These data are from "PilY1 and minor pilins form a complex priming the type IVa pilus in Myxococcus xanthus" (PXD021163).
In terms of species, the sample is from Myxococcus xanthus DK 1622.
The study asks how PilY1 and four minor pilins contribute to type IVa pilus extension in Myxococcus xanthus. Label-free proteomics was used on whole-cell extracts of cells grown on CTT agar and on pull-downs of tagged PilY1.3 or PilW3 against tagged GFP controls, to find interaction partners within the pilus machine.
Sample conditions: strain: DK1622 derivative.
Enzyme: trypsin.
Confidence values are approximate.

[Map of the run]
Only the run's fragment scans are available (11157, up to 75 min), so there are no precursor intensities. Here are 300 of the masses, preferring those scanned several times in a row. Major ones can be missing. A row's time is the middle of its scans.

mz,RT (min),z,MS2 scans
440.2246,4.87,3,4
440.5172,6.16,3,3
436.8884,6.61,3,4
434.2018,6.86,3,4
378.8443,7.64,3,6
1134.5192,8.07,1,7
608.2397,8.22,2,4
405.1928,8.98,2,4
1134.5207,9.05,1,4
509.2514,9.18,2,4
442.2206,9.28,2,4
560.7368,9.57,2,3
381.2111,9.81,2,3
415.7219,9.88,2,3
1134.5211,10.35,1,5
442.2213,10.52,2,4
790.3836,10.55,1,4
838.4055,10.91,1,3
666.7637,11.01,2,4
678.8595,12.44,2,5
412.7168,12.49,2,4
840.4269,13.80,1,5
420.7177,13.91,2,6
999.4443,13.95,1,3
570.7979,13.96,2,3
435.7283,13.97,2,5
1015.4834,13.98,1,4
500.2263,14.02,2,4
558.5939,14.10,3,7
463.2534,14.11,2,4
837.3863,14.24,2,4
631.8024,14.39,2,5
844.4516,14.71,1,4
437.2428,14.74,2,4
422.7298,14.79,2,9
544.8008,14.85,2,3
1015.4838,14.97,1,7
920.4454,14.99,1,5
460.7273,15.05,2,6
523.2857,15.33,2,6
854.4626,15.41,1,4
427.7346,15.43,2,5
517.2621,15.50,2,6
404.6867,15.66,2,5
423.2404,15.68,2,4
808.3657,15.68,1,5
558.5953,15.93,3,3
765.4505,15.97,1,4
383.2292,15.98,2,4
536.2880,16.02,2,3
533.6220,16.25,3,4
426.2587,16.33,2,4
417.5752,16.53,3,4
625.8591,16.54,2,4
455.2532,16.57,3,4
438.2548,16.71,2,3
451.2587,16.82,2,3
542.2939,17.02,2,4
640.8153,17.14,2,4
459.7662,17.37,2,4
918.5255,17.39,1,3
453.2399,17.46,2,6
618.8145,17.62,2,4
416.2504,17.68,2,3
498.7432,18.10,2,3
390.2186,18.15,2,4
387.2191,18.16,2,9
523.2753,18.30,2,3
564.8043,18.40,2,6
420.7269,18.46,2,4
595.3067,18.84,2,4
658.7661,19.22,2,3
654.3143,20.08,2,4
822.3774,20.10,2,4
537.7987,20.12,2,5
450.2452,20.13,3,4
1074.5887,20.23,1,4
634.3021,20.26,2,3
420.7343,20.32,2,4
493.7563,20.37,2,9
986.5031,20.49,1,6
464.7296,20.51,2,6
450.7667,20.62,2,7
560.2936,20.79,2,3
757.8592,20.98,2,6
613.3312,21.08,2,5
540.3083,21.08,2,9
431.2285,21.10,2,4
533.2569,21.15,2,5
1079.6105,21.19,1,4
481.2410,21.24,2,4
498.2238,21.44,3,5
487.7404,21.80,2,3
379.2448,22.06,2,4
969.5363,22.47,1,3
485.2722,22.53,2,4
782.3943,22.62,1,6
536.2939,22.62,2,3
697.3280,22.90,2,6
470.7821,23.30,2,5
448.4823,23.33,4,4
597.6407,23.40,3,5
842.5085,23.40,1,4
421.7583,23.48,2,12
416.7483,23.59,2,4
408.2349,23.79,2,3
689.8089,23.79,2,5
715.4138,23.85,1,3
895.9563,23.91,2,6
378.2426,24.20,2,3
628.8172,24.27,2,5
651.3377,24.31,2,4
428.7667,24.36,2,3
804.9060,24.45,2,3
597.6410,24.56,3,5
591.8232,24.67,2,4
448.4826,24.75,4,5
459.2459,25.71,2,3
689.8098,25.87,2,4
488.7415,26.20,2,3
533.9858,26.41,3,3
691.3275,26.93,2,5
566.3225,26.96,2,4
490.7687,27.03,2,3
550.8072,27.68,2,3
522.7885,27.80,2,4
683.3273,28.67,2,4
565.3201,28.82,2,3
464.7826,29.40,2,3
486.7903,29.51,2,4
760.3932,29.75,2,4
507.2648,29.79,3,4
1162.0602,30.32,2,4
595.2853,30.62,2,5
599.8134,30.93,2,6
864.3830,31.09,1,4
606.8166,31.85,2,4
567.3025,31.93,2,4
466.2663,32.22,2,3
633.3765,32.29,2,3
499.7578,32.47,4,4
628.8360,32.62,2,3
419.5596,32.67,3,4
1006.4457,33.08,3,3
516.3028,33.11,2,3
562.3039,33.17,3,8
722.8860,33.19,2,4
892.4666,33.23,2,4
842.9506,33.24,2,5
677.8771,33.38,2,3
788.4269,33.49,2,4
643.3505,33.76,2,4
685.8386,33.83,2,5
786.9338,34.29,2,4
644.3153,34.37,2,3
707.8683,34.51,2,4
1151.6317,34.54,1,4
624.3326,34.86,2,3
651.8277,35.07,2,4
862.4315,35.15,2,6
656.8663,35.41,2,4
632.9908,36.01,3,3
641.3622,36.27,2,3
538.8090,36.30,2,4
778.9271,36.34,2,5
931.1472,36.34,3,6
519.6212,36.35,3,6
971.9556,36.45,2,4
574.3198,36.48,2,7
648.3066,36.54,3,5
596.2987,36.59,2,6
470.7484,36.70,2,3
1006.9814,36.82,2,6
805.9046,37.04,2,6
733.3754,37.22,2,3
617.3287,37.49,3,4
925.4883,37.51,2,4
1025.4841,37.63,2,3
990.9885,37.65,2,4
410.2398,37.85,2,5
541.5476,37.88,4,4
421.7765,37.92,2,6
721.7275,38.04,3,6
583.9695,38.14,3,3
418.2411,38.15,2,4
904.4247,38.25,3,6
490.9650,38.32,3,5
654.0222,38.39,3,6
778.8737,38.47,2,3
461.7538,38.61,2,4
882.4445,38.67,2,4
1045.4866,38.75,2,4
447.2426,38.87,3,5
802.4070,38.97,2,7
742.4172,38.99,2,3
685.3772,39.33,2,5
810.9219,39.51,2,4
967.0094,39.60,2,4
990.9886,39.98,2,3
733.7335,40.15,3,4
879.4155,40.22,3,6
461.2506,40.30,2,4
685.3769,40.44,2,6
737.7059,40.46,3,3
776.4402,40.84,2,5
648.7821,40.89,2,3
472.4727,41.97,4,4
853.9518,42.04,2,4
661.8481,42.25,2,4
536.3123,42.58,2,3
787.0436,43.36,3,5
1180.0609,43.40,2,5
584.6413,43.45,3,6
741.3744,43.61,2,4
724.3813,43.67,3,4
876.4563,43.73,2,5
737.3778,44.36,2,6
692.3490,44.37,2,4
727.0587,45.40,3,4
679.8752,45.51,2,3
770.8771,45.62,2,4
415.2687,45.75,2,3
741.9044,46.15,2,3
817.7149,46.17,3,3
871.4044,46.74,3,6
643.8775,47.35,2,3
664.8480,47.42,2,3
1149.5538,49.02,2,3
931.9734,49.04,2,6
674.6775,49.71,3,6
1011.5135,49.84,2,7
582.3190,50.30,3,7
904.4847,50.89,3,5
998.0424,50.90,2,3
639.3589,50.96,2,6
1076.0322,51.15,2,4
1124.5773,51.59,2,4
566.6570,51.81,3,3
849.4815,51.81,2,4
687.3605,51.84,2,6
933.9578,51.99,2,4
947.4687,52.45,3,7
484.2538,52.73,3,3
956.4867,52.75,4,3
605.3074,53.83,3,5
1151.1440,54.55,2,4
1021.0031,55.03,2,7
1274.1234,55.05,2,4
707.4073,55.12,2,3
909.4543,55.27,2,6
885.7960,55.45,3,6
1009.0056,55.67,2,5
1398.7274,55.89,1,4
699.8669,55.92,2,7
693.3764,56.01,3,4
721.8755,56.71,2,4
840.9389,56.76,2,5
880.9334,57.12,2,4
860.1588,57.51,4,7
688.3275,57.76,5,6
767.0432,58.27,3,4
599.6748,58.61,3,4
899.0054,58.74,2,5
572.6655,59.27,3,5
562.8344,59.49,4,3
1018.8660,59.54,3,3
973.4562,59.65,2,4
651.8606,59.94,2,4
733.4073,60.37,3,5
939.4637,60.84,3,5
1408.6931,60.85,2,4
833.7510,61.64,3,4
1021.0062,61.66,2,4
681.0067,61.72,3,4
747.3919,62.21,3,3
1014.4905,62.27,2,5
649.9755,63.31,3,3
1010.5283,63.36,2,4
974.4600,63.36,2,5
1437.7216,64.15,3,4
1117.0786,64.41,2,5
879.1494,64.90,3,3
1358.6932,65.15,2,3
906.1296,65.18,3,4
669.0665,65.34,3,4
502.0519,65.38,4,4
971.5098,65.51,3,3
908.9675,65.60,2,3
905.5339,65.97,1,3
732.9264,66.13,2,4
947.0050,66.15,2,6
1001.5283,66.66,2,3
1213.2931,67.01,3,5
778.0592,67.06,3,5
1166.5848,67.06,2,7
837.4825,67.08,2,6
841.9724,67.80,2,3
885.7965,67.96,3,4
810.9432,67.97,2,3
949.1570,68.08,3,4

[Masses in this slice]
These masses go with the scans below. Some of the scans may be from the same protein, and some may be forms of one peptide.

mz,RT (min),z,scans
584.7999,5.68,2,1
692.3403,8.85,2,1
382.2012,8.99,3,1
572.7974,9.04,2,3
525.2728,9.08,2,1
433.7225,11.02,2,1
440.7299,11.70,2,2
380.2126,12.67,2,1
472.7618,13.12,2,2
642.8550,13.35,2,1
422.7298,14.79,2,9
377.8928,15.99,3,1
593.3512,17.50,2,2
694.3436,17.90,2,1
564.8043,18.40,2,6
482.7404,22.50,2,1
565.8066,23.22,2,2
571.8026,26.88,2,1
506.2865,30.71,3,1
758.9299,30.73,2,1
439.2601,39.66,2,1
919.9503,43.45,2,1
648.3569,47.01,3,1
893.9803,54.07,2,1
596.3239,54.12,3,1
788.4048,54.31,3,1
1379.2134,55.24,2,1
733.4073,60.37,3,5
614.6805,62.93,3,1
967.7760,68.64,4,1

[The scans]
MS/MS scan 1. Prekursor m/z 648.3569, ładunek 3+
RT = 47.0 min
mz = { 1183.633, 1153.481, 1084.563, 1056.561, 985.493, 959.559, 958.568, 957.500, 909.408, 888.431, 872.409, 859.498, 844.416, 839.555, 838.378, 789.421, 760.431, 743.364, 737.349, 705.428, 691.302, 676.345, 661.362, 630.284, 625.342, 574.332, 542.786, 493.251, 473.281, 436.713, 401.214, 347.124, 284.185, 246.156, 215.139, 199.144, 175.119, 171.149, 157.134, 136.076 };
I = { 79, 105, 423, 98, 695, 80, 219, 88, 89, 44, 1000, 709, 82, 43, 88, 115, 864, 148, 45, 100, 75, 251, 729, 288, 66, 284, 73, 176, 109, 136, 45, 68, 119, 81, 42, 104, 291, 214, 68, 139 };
Peptide: RVGSDDLELVVVSTNIAR - 0.99
From: Type II secretion system protein F domain protein (MXAN_4651, Q1D3F6)
Fragment assignments: {"internal-VV-CO": 171.149, "y1": 175.119, "internal-VV": 199.144, "y2": 246.156, "b8++": 436.713, "y4": 473.281, "b9++": 493.251, "b10++": 542.786, "y5": 574.332, "b6": 630.284, "y6": 661.362, "b7": 743.364, "y7": 760.431, "a8": 844.416, "y8": 859.498, "b8": 872.409, "a9": 957.500, "y9": 958.568, "b9": 985.493, "a10": 1056.561, "b10": 1084.563, "b11": 1183.633}

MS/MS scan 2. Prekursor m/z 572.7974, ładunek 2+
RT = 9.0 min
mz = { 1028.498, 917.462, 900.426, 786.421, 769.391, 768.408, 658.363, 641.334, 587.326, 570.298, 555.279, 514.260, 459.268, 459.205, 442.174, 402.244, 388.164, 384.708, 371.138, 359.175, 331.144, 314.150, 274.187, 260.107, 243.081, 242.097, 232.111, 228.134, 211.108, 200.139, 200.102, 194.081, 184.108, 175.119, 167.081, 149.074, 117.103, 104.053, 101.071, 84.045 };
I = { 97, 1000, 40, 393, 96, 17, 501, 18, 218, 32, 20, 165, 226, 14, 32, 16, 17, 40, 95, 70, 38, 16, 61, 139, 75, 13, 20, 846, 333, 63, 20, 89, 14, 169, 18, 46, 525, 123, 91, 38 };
Peptide: VQMQAQGQVR - 0.99
From: Outer membrane efflux protein domain protein (MXAN_6487, Q1CYB4)
Fragment assignments: {"imm. Q-NH3": 84.045, "imm. Q": 101.071, "imm. M": 104.053, "y1": 175.119, "internal-QA": 200.102, "a2": 200.139, "b2-NH3": 211.108, "b2": 228.134, "internal-QM-CO": 232.111, "internal-QM": 260.107, "y2": 274.187, "internal-MQA": 331.144, "b3": 359.175, "internal-QMQ": 388.164, "y3": 402.244, "internal-QMQA": 459.205, "y4": 459.268, "y5-NH3": 570.298, "y5": 587.326, "y6-NH3": 641.334, "y6": 658.363, "y7-NH3": 769.391, "y7": 786.421, "y8": 917.462, "y9-NH3": 1028.498}

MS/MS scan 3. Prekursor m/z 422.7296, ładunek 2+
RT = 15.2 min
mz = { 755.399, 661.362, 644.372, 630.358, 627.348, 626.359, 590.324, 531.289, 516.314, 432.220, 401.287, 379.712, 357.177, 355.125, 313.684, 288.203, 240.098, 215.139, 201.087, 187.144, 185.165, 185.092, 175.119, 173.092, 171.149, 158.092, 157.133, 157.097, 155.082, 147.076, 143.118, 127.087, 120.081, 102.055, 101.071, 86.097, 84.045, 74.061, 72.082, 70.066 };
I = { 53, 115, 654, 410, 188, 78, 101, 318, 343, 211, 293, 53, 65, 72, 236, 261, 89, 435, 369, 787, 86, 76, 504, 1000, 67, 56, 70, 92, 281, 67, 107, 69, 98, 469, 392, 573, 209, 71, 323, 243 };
Peptide: AEQDLIR - 0.99
From: Outer membrane efflux protein domain protein (MXAN_6487, Q1CYB4)
Fragment assignments: {"imm. E-H2O": 84.045, "imm. L/I": 86.097, "imm. Q": 101.071, "imm. E": 102.055, "y1-NH3": 158.092, "a2": 173.092, "y1": 175.119, "b2": 201.087, "y2": 288.203, "y5-H2O++": 313.684, "internal-QDL": 357.177, "y3": 401.287, "y4": 516.314, "y5-H2O": 626.359, "y5-NH3": 627.348, "y5": 644.372, "y6-H2O": 755.399}

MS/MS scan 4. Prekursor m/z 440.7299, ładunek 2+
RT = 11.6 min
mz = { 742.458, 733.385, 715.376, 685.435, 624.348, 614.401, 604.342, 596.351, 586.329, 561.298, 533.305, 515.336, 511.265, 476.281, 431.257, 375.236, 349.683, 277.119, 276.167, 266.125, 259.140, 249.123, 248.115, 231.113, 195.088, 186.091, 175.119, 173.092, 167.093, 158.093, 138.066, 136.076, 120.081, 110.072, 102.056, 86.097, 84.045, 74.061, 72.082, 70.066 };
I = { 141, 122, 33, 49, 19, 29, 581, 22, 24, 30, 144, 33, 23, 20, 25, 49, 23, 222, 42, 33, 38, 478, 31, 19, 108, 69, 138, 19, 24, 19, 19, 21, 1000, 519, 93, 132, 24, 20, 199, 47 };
Peptide: FEAGTVTR - 0.99
From: Outer membrane efflux protein domain protein (MXAN_6487, Q1CYB4)
Fragment assignments: {"imm. V": 72.082, "imm. T": 74.061, "imm. E-H2O": 84.045, "imm. E": 102.056, "imm. F": 120.081, "y1-NH3": 158.093, "y1": 175.119, "a2": 249.123, "y2-NH3": 259.140, "y2": 276.167, "b2": 277.119, "y3": 375.236, "y4": 476.281, "y5": 533.305, "y6-H2O": 586.329, "y6": 604.342, "y7-H2O": 715.376, "y7": 733.385}

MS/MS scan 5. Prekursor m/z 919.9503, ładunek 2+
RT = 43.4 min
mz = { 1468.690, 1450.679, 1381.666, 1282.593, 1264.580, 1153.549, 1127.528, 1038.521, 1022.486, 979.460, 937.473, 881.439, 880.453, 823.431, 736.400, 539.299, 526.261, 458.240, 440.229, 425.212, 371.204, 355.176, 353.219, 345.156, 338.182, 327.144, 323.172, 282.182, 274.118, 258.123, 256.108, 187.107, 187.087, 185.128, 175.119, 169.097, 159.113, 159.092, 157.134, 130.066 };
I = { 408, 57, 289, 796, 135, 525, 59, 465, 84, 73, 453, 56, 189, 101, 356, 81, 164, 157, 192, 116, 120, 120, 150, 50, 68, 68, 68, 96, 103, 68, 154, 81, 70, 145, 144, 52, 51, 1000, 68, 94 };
Peptide: LAWSVEDTGGSPITSYR - 0.99
From: Fibronectin type III domain protein (MXAN_4796, Q1D315)
Fragment assignments: {"a2": 157.134, "imm. W": 159.092, "internal-SV-CO": 159.113, "internal-SV-H2O": 169.097, "y1": 175.119, "b2": 185.128, "internal-SV": 187.107, "internal-WS-H2O": 256.108, "internal-AW": 258.123, "internal-WS": 274.118, "internal-AWS-H2O": 327.144, "y2": 338.182, "internal-AWS": 345.156, "b3": 371.204, "y3": 425.212, "b4-H2O": 440.229, "b4": 458.240, "y4": 526.261, "b5-H2O": 539.299, "y6": 736.400, "y7": 823.431, "y8": 880.453, "y9": 937.473, "y10": 1038.521, "y11": 1153.549, "y12-H2O": 1264.580, "y12": 1282.593, "y13": 1381.666, "y14-H2O": 1450.679, "y14": 1468.690}

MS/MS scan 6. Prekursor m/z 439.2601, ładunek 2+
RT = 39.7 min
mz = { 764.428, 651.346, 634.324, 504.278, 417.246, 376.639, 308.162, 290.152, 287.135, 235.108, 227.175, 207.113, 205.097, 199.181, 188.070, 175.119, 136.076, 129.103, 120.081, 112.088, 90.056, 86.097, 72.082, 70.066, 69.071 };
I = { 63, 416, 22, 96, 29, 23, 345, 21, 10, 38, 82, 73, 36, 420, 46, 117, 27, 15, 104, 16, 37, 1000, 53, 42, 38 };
Peptide: LLAYELR - 0.95
From: Glycosyl hyrolase, family 3 (MXAN_6621, Q1CXY4)
Fragment assignments: {"imm. L/I": 86.097, "imm. R-NH3": 112.088, "imm. Y": 136.076, "y1": 175.119, "a2": 199.181, "internal-AY-CO": 207.113, "b2": 227.175, "internal-AY": 235.108, "y3": 417.246, "y5-NH3": 634.324, "y5": 651.346, "y6": 764.428}

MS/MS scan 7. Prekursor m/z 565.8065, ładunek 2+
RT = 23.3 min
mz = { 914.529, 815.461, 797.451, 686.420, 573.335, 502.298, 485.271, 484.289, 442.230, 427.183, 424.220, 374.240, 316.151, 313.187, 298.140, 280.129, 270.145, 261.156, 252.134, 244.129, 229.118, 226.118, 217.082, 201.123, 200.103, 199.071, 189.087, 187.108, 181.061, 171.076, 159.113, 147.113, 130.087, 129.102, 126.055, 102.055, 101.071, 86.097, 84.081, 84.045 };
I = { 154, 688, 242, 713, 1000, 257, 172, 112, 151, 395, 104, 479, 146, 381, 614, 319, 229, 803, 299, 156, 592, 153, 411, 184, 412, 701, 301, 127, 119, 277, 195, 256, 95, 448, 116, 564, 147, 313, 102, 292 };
Peptide: ESVELAQINK - 0.99
From: Outer membrane efflux protein domain protein (MXAN_6487, Q1CYB4)
Fragment assignments: {"imm. E-H2O": 84.045, "imm. K-NH3": 84.081, "imm. L/I": 86.097, "imm. Q": 101.071, "a1": 102.055, "y1-H2O": 129.102, "y1-NH3": 130.087, "y1": 147.113, "internal-SV-CO": 159.113, "internal-SV": 187.108, "a2": 189.087, "b2-H2O": 199.071, "internal-AQ": 200.103, "internal-VE-CO": 201.123, "b2": 217.082, "internal-VE": 229.118, "y2-NH3": 244.129, "y2": 261.156, "b3-H2O": 298.140, "internal-LAQ": 313.187, "b3": 316.151, "y3": 374.240, "b4-H2O": 427.183, "internal-ELAQ": 442.230, "y4-H2O": 484.289, "y4-NH3": 485.271, "y4": 502.298, "y5": 573.335, "y6": 686.420, "y7-H2O": 797.451, "y7": 815.461, "y8": 914.529}

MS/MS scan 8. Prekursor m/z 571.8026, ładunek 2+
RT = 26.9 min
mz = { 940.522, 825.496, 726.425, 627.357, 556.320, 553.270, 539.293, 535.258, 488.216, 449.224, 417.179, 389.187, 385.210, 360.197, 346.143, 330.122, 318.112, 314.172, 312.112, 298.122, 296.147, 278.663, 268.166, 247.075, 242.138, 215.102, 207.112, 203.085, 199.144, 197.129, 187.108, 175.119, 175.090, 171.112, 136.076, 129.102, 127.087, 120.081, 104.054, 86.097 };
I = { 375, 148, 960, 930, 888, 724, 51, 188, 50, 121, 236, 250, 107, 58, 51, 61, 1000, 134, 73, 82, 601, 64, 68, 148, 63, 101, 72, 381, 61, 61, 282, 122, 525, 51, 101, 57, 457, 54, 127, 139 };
Peptide: AMDVVAPVAGGR - 0.99
From: Methyl-accepting chemotaxis protein (MXAN_6027, Q1CZL1)
Fragment assignments: {"imm. M": 104.054, "internal-VA": 171.112, "a2": 175.090, "y1": 175.119, "internal-DV-CO": 187.108, "internal-PV": 197.129, "internal-VV": 199.144, "b2": 203.085, "internal-DV": 215.102, "internal-MD": 247.075, "internal-VAP": 268.166, "y6++": 278.663, "internal-DVV": 314.172, "b3": 318.112, "internal-MDV": 346.143, "y4": 360.197, "internal-DVVA": 385.210, "a4": 389.187, "b4": 417.179, "y6-NH3": 539.293, "y6": 556.320, "y7": 627.357, "y8": 726.425, "y9": 825.496, "y10": 940.522}

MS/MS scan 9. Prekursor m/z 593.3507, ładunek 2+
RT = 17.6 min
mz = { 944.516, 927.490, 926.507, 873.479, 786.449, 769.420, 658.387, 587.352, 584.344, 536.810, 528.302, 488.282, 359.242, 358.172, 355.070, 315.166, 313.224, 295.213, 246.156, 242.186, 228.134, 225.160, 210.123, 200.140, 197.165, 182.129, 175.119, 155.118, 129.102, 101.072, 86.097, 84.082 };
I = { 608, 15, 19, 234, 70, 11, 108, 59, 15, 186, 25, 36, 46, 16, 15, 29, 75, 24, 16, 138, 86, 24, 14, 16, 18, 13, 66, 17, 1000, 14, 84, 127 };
Peptide: LKASQAVELAR - 0.99
From: Outer membrane efflux protein domain protein (MXAN_6487, Q1CYB4)
Fragment assignments: {"imm. K-NH3": 84.082, "imm. L/I": 86.097, "imm. Q": 101.072, "y1": 175.119, "internal-KA": 200.140, "b2-NH3": 225.160, "b2": 242.186, "y2": 246.156, "b3-H2O": 295.213, "b3": 313.224, "internal-ASQA": 358.172, "y3": 359.242, "y4": 488.282, "y10++": 536.810, "p-H2O++": 584.344, "y5": 587.352, "y6": 658.387, "y7-NH3": 769.420, "y7": 786.449, "y8": 873.479, "y9-H2O": 926.507, "y9-NH3": 927.490, "y9": 944.516}

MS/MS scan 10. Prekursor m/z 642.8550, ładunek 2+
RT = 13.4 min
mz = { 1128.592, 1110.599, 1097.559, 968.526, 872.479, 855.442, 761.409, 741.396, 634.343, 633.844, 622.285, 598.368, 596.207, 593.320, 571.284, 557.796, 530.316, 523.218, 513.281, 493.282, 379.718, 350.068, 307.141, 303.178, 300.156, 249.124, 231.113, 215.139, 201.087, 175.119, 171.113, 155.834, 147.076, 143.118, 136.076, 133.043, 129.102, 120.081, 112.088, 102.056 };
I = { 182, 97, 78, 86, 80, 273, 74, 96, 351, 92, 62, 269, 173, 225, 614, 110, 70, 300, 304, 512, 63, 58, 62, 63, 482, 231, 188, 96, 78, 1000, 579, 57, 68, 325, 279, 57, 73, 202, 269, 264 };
Peptide: VAELNVEQARR - 0.99
From: Outer membrane efflux protein domain protein (MXAN_6487, Q1CYB4)
Fragment assignments: {"imm. E": 102.056, "imm. R-NH3": 112.088, "a2": 143.118, "b2": 171.113, "y1": 175.119, "internal-AE": 201.087, "b3": 300.156, "y6++": 379.718, "y8++": 493.282, "y4": 530.316, "y9++": 557.796, "y10++": 593.320, "p-H2O++": 633.844, "p-NH3++": 634.343, "y6-NH3": 741.396, "y7-NH3": 855.442, "y7": 872.479, "y8-NH3": 968.526, "b10": 1110.599}

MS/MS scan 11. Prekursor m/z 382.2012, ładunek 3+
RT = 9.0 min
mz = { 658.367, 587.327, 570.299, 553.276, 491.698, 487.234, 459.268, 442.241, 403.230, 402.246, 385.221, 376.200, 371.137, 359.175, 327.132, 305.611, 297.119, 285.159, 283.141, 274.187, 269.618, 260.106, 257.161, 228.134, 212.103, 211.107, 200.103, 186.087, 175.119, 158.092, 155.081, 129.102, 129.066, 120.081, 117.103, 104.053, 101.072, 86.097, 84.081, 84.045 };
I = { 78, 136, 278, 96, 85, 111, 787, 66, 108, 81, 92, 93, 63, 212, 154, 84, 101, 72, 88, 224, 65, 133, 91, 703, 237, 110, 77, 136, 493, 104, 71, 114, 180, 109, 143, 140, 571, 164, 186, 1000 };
Same neutral mass as scan 2, at another charge and at about the same time. Shared peaks include scan 2's b2, b3, y1, y2, y3, y4, y5 and y6.
Peptide: VQMQAQGQVR - 0.99
From: Outer membrane efflux protein domain protein (MXAN_6487, Q1CYB4)
Fragment assignments: {"imm. Q-NH3": 84.045, "imm. Q": 101.072, "imm. M": 104.053, "y1-NH3": 158.092, "y1": 175.119, "internal-QG": 186.087, "internal-QA": 200.103, "b2-NH3": 211.107, "b2": 228.134, "y2-NH3": 257.161, "internal-QM": 260.106, "y2": 274.187, "internal-GQV": 285.159, "b3": 359.175, "p-H2O+++": 376.200, "y3-NH3": 385.221, "y3": 402.246, "y4-NH3": 442.241, "y4": 459.268, "b4": 487.234, "y5-NH3": 570.299, "y5": 587.327, "y6": 658.367}

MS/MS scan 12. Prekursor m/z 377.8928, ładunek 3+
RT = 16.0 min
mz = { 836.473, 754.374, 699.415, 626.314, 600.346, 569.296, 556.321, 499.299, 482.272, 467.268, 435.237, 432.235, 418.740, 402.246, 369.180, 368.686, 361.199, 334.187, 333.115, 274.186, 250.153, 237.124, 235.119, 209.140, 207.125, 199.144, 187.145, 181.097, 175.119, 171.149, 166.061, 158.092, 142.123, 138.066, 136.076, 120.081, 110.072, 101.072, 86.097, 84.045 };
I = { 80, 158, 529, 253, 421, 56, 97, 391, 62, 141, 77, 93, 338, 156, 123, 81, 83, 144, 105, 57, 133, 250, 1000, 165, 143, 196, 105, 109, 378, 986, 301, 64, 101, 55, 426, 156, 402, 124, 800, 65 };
Peptide: VVPHVTPGAVR - 0.99
From: Fibronectin type III domain protein (MXAN_4796, Q1D315)
Fragment assignments: {"imm. H": 110.072, "y1-NH3": 158.092, "a2": 171.149, "y1": 175.119, "b2": 199.144, "internal-PH-CO": 207.125, "internal-PH": 235.119, "y5++": 250.153, "y2": 274.186, "internal-VPH": 334.187, "y4": 402.246, "y8++": 418.740, "internal-PHVT": 435.237, "y9++": 467.268, "y5-NH3": 482.272, "y5": 499.299, "y6": 600.346, "y7": 699.415, "y8": 836.473}

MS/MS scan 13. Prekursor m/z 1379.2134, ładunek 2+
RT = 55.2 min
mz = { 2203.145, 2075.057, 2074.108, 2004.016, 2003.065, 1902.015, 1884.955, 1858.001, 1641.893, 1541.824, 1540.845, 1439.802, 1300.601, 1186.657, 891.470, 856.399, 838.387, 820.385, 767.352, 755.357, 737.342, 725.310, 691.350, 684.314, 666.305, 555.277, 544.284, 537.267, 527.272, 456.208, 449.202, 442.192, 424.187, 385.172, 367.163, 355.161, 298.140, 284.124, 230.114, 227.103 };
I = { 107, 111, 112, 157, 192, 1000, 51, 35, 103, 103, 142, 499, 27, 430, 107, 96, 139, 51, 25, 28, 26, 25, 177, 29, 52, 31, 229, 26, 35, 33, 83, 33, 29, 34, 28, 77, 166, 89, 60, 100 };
Peptide: GPEASIEATPYTTPGVPVVTVFPSGQR - 0.99
From: Fibronectin type III domain protein (MXAN_4796, Q1D315)
Fragment assignments: {"internal-PE": 227.103, "b3": 284.124, "internal-PEA": 298.140, "b4": 355.161, "internal-PEAS": 385.172, "b5-H2O": 424.187, "b5": 442.192, "b6-H2O": 537.267, "y5": 544.284, "b6": 555.277, "b7-H2O": 666.305, "b7": 684.314, "y6": 691.350, "b8-H2O": 737.342, "b8": 755.357, "b9-H2O": 838.387, "b9": 856.399, "y8": 891.470, "y11": 1186.657, "b13-H2O": 1300.601, "y14": 1439.802, "y15": 1540.845, "y16": 1641.893, "y18": 1902.015, "y19": 2003.065, "y20": 2074.108, "y21": 2203.145}

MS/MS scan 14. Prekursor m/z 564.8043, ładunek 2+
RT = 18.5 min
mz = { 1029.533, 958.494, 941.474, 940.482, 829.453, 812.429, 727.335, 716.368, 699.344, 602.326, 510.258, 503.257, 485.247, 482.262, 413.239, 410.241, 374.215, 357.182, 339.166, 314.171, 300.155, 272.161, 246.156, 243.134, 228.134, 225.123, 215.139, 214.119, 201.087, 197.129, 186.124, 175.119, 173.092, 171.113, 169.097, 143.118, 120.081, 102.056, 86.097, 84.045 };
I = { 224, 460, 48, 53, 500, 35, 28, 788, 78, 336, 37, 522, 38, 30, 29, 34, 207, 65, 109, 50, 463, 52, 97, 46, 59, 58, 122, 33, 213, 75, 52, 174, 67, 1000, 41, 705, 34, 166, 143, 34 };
Compared with scan 10, the neutral mass is about 156.10 Da lighter. Recurring here: scan 10's b2, b3 and y1. Shifted by that mass: that scan's y4 to 374.215 (y3 here), y7 to 716.368 (y6 here).
Peptide: VAELNVEQAR - 0.99
From: Outer membrane efflux protein domain protein (MXAN_6487, Q1CYB4)
Fragment assignments: {"imm. E-H2O": 84.045, "imm. L/I": 86.097, "imm. E": 102.056, "a2": 143.118, "b2": 171.113, "internal-AE-CO": 173.092, "y1": 175.119, "internal-NV-CO": 186.124, "internal-AE": 201.087, "internal-NV": 214.119, "internal-EL-CO": 215.139, "internal-EL-H2O": 225.123, "internal-LN": 228.134, "internal-EL": 243.134, "y2": 246.156, "a3": 272.161, "b3": 300.155, "internal-AEL": 314.171, "y3": 374.215, "b4": 413.239, "y4-H2O": 485.247, "y4": 503.257, "b5-NH3": 510.258, "y5": 602.326, "y6-NH3": 699.344, "y6": 716.368, "y7-NH3": 812.429, "y7": 829.453, "y8-H2O": 940.482, "y8-NH3": 941.474, "y8": 958.494, "y9": 1029.533}

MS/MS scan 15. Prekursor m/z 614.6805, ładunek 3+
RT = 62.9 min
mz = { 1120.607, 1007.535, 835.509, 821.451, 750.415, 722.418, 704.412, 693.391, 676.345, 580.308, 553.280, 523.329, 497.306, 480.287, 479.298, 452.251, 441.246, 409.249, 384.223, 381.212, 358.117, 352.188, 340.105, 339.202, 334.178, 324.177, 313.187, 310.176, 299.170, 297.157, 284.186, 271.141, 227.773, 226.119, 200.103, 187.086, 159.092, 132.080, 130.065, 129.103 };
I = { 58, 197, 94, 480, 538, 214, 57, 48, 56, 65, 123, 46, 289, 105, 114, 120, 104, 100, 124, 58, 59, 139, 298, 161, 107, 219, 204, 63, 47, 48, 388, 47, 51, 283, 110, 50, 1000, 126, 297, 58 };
Peptide: QALIAPQLWAGIQAAYK - 0.50 / QAIIAPQLWAGIQAAYK - 0.50
From: Outer membrane efflux protein domain protein (MXAN_6487, Q1CYB4)
Fragment assignments for the leading candidate: {"y1-H2O": 129.103, "imm. W": 159.092, "b2": 200.103, "internal-PQ": 226.119, "internal-QAA": 271.141, "internal-APQ": 297.157, "internal-GIQ": 299.170, "y2": 310.176, "b3": 313.187, "internal-PQL": 339.202, "y3": 381.212, "internal-IQAA": 384.223, "b4-NH3": 409.249, "y4": 452.251, "b5-H2O": 479.298, "b5-NH3": 480.287, "b5": 497.306, "y5": 580.308, "y6": 693.391, "b7-H2O": 704.412, "b7": 722.418, "y7": 750.415, "y8": 821.451, "b8": 835.509, "y9": 1007.535, "y10": 1120.607}

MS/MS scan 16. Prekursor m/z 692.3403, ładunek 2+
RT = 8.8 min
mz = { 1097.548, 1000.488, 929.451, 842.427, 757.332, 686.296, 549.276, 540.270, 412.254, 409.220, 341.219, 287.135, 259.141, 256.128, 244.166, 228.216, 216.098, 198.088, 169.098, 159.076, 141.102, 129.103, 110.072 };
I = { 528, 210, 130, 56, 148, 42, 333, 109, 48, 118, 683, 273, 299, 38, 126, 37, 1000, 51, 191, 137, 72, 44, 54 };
Peptide: TGGAPASTEEAAPPK - 0.99
From: Lipoprotein (MXAN_1539, Q1DC33)
Fragment assignments: {"y1-H2O": 129.103, "internal-AP-CO": 141.102, "b2": 159.076, "internal-AP": 169.098, "b3-H2O": 198.088, "b3": 216.098, "y2": 244.166, "internal-PAS": 256.128, "a4": 259.141, "b4": 287.135, "y3": 341.219, "y4": 412.254, "y11-H2O++": 540.270, "y11++": 549.276, "y8": 842.427, "y9": 929.451, "y10": 1000.488, "y11": 1097.548}

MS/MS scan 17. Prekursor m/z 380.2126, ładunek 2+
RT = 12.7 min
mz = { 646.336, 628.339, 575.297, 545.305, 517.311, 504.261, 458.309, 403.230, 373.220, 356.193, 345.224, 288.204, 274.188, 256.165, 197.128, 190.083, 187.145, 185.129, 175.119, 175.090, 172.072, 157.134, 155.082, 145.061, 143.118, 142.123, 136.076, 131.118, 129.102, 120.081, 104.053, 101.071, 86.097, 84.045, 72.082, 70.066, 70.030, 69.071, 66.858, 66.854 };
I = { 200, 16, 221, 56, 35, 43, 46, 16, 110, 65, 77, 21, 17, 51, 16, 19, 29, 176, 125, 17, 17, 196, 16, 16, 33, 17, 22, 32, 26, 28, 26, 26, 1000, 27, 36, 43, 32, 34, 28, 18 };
Peptide: IAAMPTR - 0.99
From: Fibronectin type III domain protein (MXAN_4796, Q1D315)
Fragment assignments: {"imm. P": 70.066, "imm. L/I": 86.097, "imm. M": 104.053, "a2": 157.134, "y1": 175.119, "b2": 185.129, "b3": 256.165, "y3-NH3": 356.193, "y3": 373.220, "y4": 504.261, "y5": 575.297, "y6": 646.336}

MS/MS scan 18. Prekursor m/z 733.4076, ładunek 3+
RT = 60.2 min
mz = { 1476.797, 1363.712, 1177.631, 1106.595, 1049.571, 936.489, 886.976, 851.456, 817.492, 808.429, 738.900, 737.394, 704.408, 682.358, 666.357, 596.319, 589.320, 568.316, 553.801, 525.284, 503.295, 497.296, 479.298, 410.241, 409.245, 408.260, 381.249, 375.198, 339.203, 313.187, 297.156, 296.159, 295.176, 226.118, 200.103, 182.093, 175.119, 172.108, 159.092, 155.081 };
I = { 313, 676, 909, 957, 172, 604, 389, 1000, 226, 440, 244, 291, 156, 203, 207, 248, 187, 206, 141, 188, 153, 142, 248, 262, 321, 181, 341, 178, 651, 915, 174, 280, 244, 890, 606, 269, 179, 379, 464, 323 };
Peptide: QALIAPQLWAGIQAAYKAER - 0.50 / QAIIAPQLWAGIQAAYKAER - 0.50
From: Outer membrane efflux protein domain protein (MXAN_6487, Q1CYB4)
Fragment assignments for the leading candidate: {"imm. W": 159.092, "a2": 172.108, "y1": 175.119, "b2-H2O": 182.093, "b2": 200.103, "internal-PQ": 226.118, "b3-H2O": 295.176, "b3-NH3": 296.159, "internal-APQ": 297.156, "b3": 313.187, "internal-PQL": 339.203, "y3": 375.198, "b4-H2O": 408.260, "b4-NH3": 409.245, "internal-IAPQ": 410.241, "b5-H2O": 479.298, "y4": 503.295, "internal-PQLW": 525.284, "y10++": 553.801, "y11++": 589.320, "internal-PQLWA": 596.319, "y5": 666.357, "y12++": 682.358, "b7-H2O": 704.408, "y6": 737.394, "y13++": 738.900, "y7": 808.429, "b8-H2O": 817.492, "y15++": 851.456, "y16++": 886.976, "y8": 936.489, "y9": 1049.571, "y10": 1106.595, "y11": 1177.631, "y12": 1363.712, "y13": 1476.797}

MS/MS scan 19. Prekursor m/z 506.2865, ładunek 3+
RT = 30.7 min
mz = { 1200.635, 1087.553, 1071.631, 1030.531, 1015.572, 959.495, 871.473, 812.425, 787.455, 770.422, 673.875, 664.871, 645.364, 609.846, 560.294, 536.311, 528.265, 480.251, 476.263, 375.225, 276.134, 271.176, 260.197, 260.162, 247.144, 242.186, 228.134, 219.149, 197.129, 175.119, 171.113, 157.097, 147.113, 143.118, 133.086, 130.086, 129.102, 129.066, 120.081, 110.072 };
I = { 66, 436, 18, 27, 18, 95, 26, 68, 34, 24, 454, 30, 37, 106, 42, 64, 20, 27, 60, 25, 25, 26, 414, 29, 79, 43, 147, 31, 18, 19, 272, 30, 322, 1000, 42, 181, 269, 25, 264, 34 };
Peptide: AVGAFGARPLTTDLK - 0.99
From: Outer membrane efflux protein domain protein (MXAN_6487, Q1CYB4)
Fragment assignments: {"imm. F": 120.081, "internal-GA": 129.066, "y1-H2O": 129.102, "y1-NH3": 130.086, "a2": 143.118, "y1": 147.113, "internal-VG": 157.097, "b2": 171.113, "b3": 228.134, "y2-H2O": 242.186, "y2": 260.197, "internal-GAF": 276.134, "y3": 375.225, "internal-PLTTD": 528.265, "y10++": 536.311, "y5-NH3": 560.294, "y11++": 609.846, "y12++": 645.364, "y13-H2O++": 664.871, "y13++": 673.875, "y7-NH3": 770.422, "y7": 787.455}

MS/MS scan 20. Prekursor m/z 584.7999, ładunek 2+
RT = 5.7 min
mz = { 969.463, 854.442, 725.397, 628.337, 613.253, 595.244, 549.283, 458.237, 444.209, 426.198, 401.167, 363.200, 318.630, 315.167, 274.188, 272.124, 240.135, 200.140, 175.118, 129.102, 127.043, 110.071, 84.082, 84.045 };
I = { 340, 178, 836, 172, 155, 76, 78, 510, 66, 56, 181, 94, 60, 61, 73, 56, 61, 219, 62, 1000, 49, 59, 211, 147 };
Peptide: AKDEPPTSPAR - 0.99
From: Lipoprotein (MXAN_1539, Q1DC33)
Fragment assignments: {"imm. E-H2O": 84.045, "imm. K-NH3": 84.082, "y1": 175.118, "b2": 200.140, "b3": 315.167, "y7++": 363.200, "b4-H2O": 426.198, "b4": 444.209, "y10++": 549.283, "y6": 628.337, "y7": 725.397, "y8": 854.442, "y9": 969.463}

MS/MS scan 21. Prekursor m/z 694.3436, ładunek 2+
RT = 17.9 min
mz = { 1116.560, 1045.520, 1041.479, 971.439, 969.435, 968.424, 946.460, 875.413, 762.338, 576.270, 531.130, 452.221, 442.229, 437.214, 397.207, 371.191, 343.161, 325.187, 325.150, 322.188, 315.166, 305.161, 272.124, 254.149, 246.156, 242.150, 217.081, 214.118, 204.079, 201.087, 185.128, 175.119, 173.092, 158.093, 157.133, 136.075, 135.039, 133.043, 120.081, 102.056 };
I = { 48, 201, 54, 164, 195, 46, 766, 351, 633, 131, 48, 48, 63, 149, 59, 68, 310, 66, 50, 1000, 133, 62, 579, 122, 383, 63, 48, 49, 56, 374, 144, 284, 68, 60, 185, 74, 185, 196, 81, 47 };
Peptide: AEAAVALGESQDAR - 0.99
From: PBS lyase HEAT-like repeat protein (MXAN_3838, Q1D5Q3)
Fragment assignments: {"imm. E": 102.056, "internal-AL-CO": 157.133, "y1-NH3": 158.093, "a2": 173.092, "y1": 175.119, "internal-AL": 185.128, "b2": 201.087, "internal-ES": 217.081, "internal-AAV": 242.150, "y2": 246.156, "b3": 272.124, "a4": 315.166, "b4-H2O": 325.150, "b4": 343.161, "internal-EAAV": 371.191, "b5": 442.229, "y5": 576.270, "y7": 762.338, "y8": 875.413, "y9": 946.460, "y10": 1045.520, "y11": 1116.560}

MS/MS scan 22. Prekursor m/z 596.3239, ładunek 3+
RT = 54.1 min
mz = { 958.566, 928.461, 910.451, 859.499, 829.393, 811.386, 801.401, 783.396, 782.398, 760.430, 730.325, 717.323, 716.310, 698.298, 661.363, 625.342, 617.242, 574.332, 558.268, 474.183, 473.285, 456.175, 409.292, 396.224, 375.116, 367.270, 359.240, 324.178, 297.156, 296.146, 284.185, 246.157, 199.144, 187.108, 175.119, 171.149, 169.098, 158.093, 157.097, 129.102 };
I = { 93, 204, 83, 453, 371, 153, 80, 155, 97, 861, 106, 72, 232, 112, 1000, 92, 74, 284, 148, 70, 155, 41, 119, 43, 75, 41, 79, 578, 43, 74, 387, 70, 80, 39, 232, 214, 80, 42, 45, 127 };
Relative to scan 1, this peptide measures about 156.10 Da lighter. Recurring here: that scan's y1, y2, y4, y5, y6, y7, y8 and y9. Moved by the same mass: scan 1's b6 to 474.183 (b5 here), b8 to 716.310 (b7 here), b9 to 829.393 (b8 here), b10 to 928.461 (b9 here).
Peptide: VGSDDLELVVVSTNIAR - 0.99
From: Type II secretion system protein F domain protein (MXAN_4651, Q1D3F6)
Fragment assignments: {"a2": 129.102, "b2": 157.097, "y1-NH3": 158.093, "internal-VS-H2O": 169.098, "internal-VV-CO": 171.149, "y1": 175.119, "internal-VS": 187.108, "internal-VV": 199.144, "y2": 246.157, "y3": 359.240, "internal-GSDD": 375.116, "b5-H2O": 456.175, "y4": 473.285, "b5": 474.183, "y5": 574.332, "y6": 661.363, "b7-H2O": 698.298, "b7": 716.310, "y7": 760.430, "a8": 801.401, "b8-H2O": 811.386, "b8": 829.393, "y8": 859.499, "b9-H2O": 910.451, "b9": 928.461, "y9": 958.566}

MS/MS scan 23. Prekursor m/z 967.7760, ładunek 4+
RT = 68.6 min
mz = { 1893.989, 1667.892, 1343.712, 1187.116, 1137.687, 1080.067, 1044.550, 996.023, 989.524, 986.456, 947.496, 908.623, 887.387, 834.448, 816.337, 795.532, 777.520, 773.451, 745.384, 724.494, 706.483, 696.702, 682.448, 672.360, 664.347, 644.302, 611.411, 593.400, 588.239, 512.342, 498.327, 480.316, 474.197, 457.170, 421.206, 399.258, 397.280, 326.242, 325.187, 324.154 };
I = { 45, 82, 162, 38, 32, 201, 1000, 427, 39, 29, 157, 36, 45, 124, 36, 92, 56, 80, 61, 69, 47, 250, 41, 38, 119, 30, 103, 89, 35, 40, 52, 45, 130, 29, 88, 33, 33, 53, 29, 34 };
Peptide: LVLATLLALDNPNFDVAPPPEPQVPEKTDTGVLVER - 0.90
From: Outer membrane efflux protein domain protein (MXAN_6487, Q1CYB4)
Fragment assignments: {"internal-PPE": 324.154, "internal-PQV": 325.187, "b3": 326.242, "b4": 397.280, "internal-LATL": 399.258, "internal-PPPE": 421.206, "internal-PNFD": 474.197, "b5-H2O": 480.316, "b5": 498.327, "b6-H2O": 593.400, "b6": 611.411, "internal-PNFDVA": 644.302, "y18+++": 664.347, "y12++": 672.360, "y19+++": 696.702, "b7-H2O": 706.483, "b7": 724.494, "y7": 773.451, "b8-H2O": 777.520, "b8": 795.532, "y15++": 834.448, "b9": 908.623, "y17++": 947.496, "y9": 989.524, "y18++": 996.023, "y19++": 1044.550, "y20++": 1080.067, "b11": 1137.687, "y22++": 1187.116, "y12": 1343.712, "y15": 1667.892, "y17": 1893.989}

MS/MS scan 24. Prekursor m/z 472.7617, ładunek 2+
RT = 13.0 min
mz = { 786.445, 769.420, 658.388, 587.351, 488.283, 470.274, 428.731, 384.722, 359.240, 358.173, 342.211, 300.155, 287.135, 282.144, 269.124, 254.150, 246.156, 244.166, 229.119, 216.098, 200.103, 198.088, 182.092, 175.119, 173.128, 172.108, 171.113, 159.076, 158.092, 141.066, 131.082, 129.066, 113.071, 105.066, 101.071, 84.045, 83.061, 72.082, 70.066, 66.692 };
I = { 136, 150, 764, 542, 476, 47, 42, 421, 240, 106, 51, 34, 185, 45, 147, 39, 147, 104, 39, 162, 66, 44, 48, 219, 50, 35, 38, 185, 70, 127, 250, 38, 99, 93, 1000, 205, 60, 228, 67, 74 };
Compared with scan 9, this peptide measures about 241.18 Da lighter. The peaks in common include that scan's y1, y2, y3, y4, y5, y6 and y7.
Peptide: ASQAVELAR - 0.99
From: Outer membrane efflux protein domain protein (MXAN_6487, Q1CYB4)
Fragment assignments: {"imm. V": 72.082, "imm. E-H2O": 84.045, "imm. Q": 101.071, "a2": 131.082, "b2-H2O": 141.066, "y1-NH3": 158.092, "b2": 159.076, "internal-AV": 171.113, "internal-QA-CO": 172.108, "y1": 175.119, "internal-SQ-H2O": 198.088, "internal-QA": 200.103, "internal-SQ": 216.098, "internal-VE": 229.119, "y2": 246.156, "b3-H2O": 269.124, "internal-AVE-H2O": 282.144, "b3": 287.135, "internal-AVE": 300.155, "y3-NH3": 342.211, "b4": 358.173, "y3": 359.240, "y7-H2O++": 384.722, "y8-NH3++": 428.731, "y4-H2O": 470.274, "y4": 488.283, "y5": 587.351, "y6": 658.388, "y7-NH3": 769.420, "y7": 786.445}

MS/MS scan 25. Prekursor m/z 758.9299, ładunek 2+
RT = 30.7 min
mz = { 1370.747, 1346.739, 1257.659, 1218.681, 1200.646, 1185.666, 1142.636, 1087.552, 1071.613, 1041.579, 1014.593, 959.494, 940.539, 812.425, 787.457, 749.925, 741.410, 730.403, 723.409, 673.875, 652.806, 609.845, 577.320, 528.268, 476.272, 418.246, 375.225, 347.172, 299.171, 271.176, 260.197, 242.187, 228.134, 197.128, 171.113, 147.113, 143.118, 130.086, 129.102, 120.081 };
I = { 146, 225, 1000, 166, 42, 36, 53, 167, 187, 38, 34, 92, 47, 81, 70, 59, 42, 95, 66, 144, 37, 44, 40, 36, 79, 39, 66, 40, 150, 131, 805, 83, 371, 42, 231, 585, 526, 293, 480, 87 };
The same neutral mass as scan 19, at another charge and at about the same time. The peaks in common include scan 19's b2, b3, y1, y2, y3, y7, y11++ and y13++.
Peptide: AVGAFGARPLTTDLK - 0.99
From: Outer membrane efflux protein domain protein (MXAN_6487, Q1CYB4)
Fragment assignments: {"imm. F": 120.081, "y1-H2O": 129.102, "y1-NH3": 130.086, "a2": 143.118, "y1": 147.113, "b2": 171.113, "b3": 228.134, "y2-H2O": 242.187, "y2": 260.197, "a4": 271.176, "b4": 299.171, "internal-AFGA": 347.172, "y3": 375.225, "y4": 476.272, "internal-PLTTD": 528.268, "y5": 577.320, "y11++": 609.845, "y13++": 673.875, "y14++": 723.409, "b8": 730.403, "p-H2O++": 749.925, "y7": 787.457, "b10": 940.539, "y9": 1014.593, "b11": 1041.579, "y10": 1071.613, "b12": 1142.636, "y11": 1218.681, "b13": 1257.659, "y13": 1346.739, "b14": 1370.747}

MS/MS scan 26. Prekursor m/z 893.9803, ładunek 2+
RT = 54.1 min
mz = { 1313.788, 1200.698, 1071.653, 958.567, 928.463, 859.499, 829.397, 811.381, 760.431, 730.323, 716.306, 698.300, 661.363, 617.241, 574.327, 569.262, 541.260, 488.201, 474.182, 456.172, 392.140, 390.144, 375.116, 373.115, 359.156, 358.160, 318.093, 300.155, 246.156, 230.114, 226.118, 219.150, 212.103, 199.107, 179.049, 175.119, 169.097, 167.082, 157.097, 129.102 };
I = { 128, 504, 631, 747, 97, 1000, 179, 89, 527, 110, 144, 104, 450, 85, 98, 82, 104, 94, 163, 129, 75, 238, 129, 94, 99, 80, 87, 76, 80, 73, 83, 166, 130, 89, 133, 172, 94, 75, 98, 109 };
Same neutral mass as scan 22, in a different charge state and at about the same time. Recurring here: scan 22's b9, y1, y2, y5, y6, y7, y8 and y9.
Peptide: VGSDDLELVVVSTNIAR - 0.99
From: Type II secretion system protein F domain protein (MXAN_4651, Q1D3F6)
Fragment assignments: {"a2": 129.102, "b2": 157.097, "y1": 175.119, "b3-H2O": 226.118, "y2": 246.156, "internal-SDD": 318.093, "internal-DLE": 358.160, "b4": 359.156, "internal-GSDD": 375.116, "b5-H2O": 456.172, "b5": 474.182, "b6-H2O": 569.262, "y5": 574.327, "y6": 661.363, "b7-H2O": 698.300, "b7": 716.306, "y7": 760.431, "b8-H2O": 811.381, "b8": 829.397, "y8": 859.499, "b9": 928.463, "y9": 958.567, "y10": 1071.653, "y11": 1200.698, "y12": 1313.788}

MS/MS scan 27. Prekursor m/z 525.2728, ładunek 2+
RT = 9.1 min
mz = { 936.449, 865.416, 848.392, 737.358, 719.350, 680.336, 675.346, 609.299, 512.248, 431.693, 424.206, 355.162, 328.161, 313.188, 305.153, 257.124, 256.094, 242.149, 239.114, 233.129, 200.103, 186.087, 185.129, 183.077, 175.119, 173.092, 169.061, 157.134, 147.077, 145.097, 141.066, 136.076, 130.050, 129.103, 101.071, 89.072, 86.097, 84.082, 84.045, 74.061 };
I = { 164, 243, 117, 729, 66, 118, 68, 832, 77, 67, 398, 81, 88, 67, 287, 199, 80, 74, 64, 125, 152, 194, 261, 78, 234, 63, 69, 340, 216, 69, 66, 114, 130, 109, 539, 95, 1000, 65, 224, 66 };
Peptide: IAQGAPSSYR - 0.99
From: Lipoprotein (MXAN_1539, Q1DC33)
Fragment assignments: {"imm. Q-NH3": 84.045, "imm. L/I": 86.097, "imm. Q": 101.071, "imm. Y": 136.076, "a2": 157.134, "y1": 175.119, "b2": 185.129, "internal-QG": 186.087, "internal-AQ": 200.103, "internal-AQG": 257.124, "y5++": 305.153, "b3": 313.188, "internal-AQGA": 328.161, "y8-H2O++": 424.206, "y4": 512.248, "y5": 609.299, "y6": 680.336, "y7-H2O": 719.350, "y7": 737.358, "y8-NH3": 848.392, "y8": 865.416, "y9": 936.449}

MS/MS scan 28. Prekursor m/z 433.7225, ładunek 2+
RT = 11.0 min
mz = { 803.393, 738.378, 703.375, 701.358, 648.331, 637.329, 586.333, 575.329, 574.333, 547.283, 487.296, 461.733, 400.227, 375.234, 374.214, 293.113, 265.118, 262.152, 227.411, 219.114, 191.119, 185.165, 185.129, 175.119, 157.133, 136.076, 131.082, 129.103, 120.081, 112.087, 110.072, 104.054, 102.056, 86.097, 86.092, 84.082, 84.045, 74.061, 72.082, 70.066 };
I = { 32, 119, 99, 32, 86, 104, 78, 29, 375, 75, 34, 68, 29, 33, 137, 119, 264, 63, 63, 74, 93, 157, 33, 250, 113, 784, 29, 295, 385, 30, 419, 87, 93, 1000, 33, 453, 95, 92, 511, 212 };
Peptide: YESLGAAR - 0.85 / FATGVESR - 0.10
From: 3-hydroxyacyl-CoA dehydrogenase (MXAN_5136, Q1D233)
Fragment assignments for the leading candidate: {"imm. E-H2O": 84.045, "imm. L/I": 86.097, "imm. E": 102.056, "imm. R-NH3": 112.087, "imm. Y": 136.076, "y1": 175.119, "a2": 265.118, "b2": 293.113, "y4": 374.214, "y5": 487.296, "y6": 574.333, "y7": 703.375}

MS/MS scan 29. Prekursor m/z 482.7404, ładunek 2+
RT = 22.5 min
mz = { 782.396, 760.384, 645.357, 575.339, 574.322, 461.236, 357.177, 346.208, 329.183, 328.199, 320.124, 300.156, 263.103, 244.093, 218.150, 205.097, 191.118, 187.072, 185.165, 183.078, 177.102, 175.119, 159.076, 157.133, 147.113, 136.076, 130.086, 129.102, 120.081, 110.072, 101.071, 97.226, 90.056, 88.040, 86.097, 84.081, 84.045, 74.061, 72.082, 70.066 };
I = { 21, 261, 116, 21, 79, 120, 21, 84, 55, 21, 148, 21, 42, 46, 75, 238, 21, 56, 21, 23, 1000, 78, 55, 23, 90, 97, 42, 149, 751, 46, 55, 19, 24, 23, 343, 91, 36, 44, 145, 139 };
Peptide: GFDALDQAK - 0.99
From: Patatin-like phospholipase family protein (MXAN_1969, Q1DAW9)
Fragment assignments: {"imm. Q-NH3": 84.045, "imm. K-NH3": 84.081, "imm. L/I": 86.097, "imm. D": 88.040, "imm. Q": 101.071, "imm. F": 120.081, "y1-H2O": 129.102, "y1-NH3": 130.086, "y1": 147.113, "internal-DA-CO": 159.076, "a2": 177.102, "internal-DA": 187.072, "b2": 205.097, "y2": 218.150, "internal-DQ": 244.093, "internal-FD": 263.103, "internal-DAL": 300.156, "b3": 320.124, "y3-H2O": 328.199, "y3-NH3": 329.183, "y3": 346.208, "internal-LDQ": 357.177, "y4": 461.236, "y5": 574.322, "y6": 645.357, "y7": 760.384}

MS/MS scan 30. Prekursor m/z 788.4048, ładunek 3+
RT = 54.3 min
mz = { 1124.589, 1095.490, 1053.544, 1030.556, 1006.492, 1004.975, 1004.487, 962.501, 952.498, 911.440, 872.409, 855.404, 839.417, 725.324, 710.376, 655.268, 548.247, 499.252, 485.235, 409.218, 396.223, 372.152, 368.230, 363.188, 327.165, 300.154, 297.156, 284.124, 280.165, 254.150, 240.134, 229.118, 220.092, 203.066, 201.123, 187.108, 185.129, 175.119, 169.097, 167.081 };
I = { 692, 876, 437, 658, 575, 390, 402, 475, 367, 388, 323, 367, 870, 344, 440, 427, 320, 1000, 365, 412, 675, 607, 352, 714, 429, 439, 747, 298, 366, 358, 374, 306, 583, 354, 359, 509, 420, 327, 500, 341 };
Peptide: LASLTPADGGEQVATLEYAISEK - 0.90
From: Lipoprotein (MXAN_1539, Q1DC33)
Fragment assignments: {"b2": 185.129, "b3-H2O": 254.150, "internal-PAD": 284.124, "y3": 363.188, "internal-GGEQ": 372.152, "y6": 710.376, "y7": 839.417, "y16++": 855.404, "y8": 952.498, "y9": 1053.544, "y10": 1124.589}

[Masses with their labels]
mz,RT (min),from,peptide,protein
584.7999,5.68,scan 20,AKDEPPTSPAR,Lipoprotein (Q1DC33)
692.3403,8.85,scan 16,TGGAPASTEEAAPPK,Lipoprotein (Q1DC33)
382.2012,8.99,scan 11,VQMQAQGQVR,Outer membrane efflux protein domain protein (Q1CYB4)
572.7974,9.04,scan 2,VQMQAQGQVR,Outer membrane efflux protein domain protein (Q1CYB4)
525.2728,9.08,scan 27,IAQGAPSSYR,Lipoprotein (Q1DC33)
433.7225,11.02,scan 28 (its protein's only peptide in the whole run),YESLGAAR,3-hydroxyacyl-CoA dehydrogenase (Q1D233) (rests on one peptide)
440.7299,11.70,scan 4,FEAGTVTR,Outer membrane efflux protein domain protein (Q1CYB4)
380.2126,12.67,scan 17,IAAMPTR,Fibronectin type III domain protein (Q1D315)
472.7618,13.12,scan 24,ASQAVELAR,Outer membrane efflux protein domain protein (Q1CYB4)
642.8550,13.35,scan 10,VAELNVEQARR,Outer membrane efflux protein domain protein (Q1CYB4)
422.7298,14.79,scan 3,AEQDLIR,Outer membrane efflux protein domain protein (Q1CYB4)
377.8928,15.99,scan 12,VVPHVTPGAVR,Fibronectin type III domain protein (Q1D315)
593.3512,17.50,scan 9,LKASQAVELAR,Outer membrane efflux protein domain protein (Q1CYB4)
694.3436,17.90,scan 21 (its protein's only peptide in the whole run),AEAAVALGESQDAR,PBS lyase HEAT-like repeat protein (Q1D5Q3) (rests on one peptide)
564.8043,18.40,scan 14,VAELNVEQAR,Outer membrane efflux protein domain protein (Q1CYB4)
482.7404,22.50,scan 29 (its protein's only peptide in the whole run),GFDALDQAK,Patatin-like phospholipase family protein (Q1DAW9) (rests on one peptide)
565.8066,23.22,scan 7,ESVELAQINK,Outer membrane efflux protein domain protein (Q1CYB4)
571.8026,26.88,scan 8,AMDVVAPVAGGR,Methyl-accepting chemotaxis protein (Q1CZL1)
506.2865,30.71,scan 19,AVGAFGARPLTTDLK,Outer membrane efflux protein domain protein (Q1CYB4)
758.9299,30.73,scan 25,AVGAFGARPLTTDLK,Outer membrane efflux protein domain protein (Q1CYB4)
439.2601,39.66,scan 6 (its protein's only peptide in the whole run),LLAYELR,"Glycosyl hyrolase, family 3 (Q1CXY4) (rests on one peptide)"
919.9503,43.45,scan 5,LAWSVEDTGGSPITSYR,Fibronectin type III domain protein (Q1D315)
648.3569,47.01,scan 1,RVGSDDLELVVVSTNIAR,Type II secretion system protein F domain protein (Q1D3F6)
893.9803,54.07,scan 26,VGSDDLELVVVSTNIAR,Type II secretion system protein F domain protein (Q1D3F6)
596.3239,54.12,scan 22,VGSDDLELVVVSTNIAR,Type II secretion system protein F domain protein (Q1D3F6)
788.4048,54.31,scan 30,LASLTPADGGEQVATLEYAISEK,Lipoprotein (Q1DC33)
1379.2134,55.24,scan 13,GPEASIEATPYTTPGVPVVTVFPSGQR,Fibronectin type III domain protein (Q1D315)
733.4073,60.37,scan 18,QALIAPQLWAGIQAAYKAER (I or L uncertain),Outer membrane efflux protein domain protein (Q1CYB4)
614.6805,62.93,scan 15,QALIAPQLWAGIQAAYK (I or L uncertain),Outer membrane efflux protein domain protein (Q1CYB4)
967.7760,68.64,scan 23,LVLATLLALDNPNFDVAPPPEPQVPEKTDTGVLVER,Outer membrane efflux protein domain protein (Q1CYB4)

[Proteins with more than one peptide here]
- Scans 1, 22 and 26: 2 peptides of Type II secretion system protein F domain protein (MXAN_4651, Q1D3F6). These scans cover residues 169-186 of its 281 residues.
- Scans 2, 3, 4, 7, 9, 10, 11, 14, 15, 18, 19, 23, 24 and 25: 12 peptides of Outer membrane efflux protein domain protein (MXAN_6487, Q1CYB4). These scans cover residues 93-133, 174-181, 194-200, 210-245, 258-267, 359-369 and 420-434 of its 467 residues.
- Scans 5, 12, 13 and 17: 4 peptides of Fibronectin type III domain protein (MXAN_4796, Q1D315). These scans cover residues 111-121, 196-222, 225-241 and 291-297 of its 391 residues.
- Scans 16, 20, 27 and 30: 4 peptides of Lipoprotein (MXAN_1539, Q1DC33). These scans cover residues 64-73, 79-93, 211-233 and 240-250 of its 341 residues.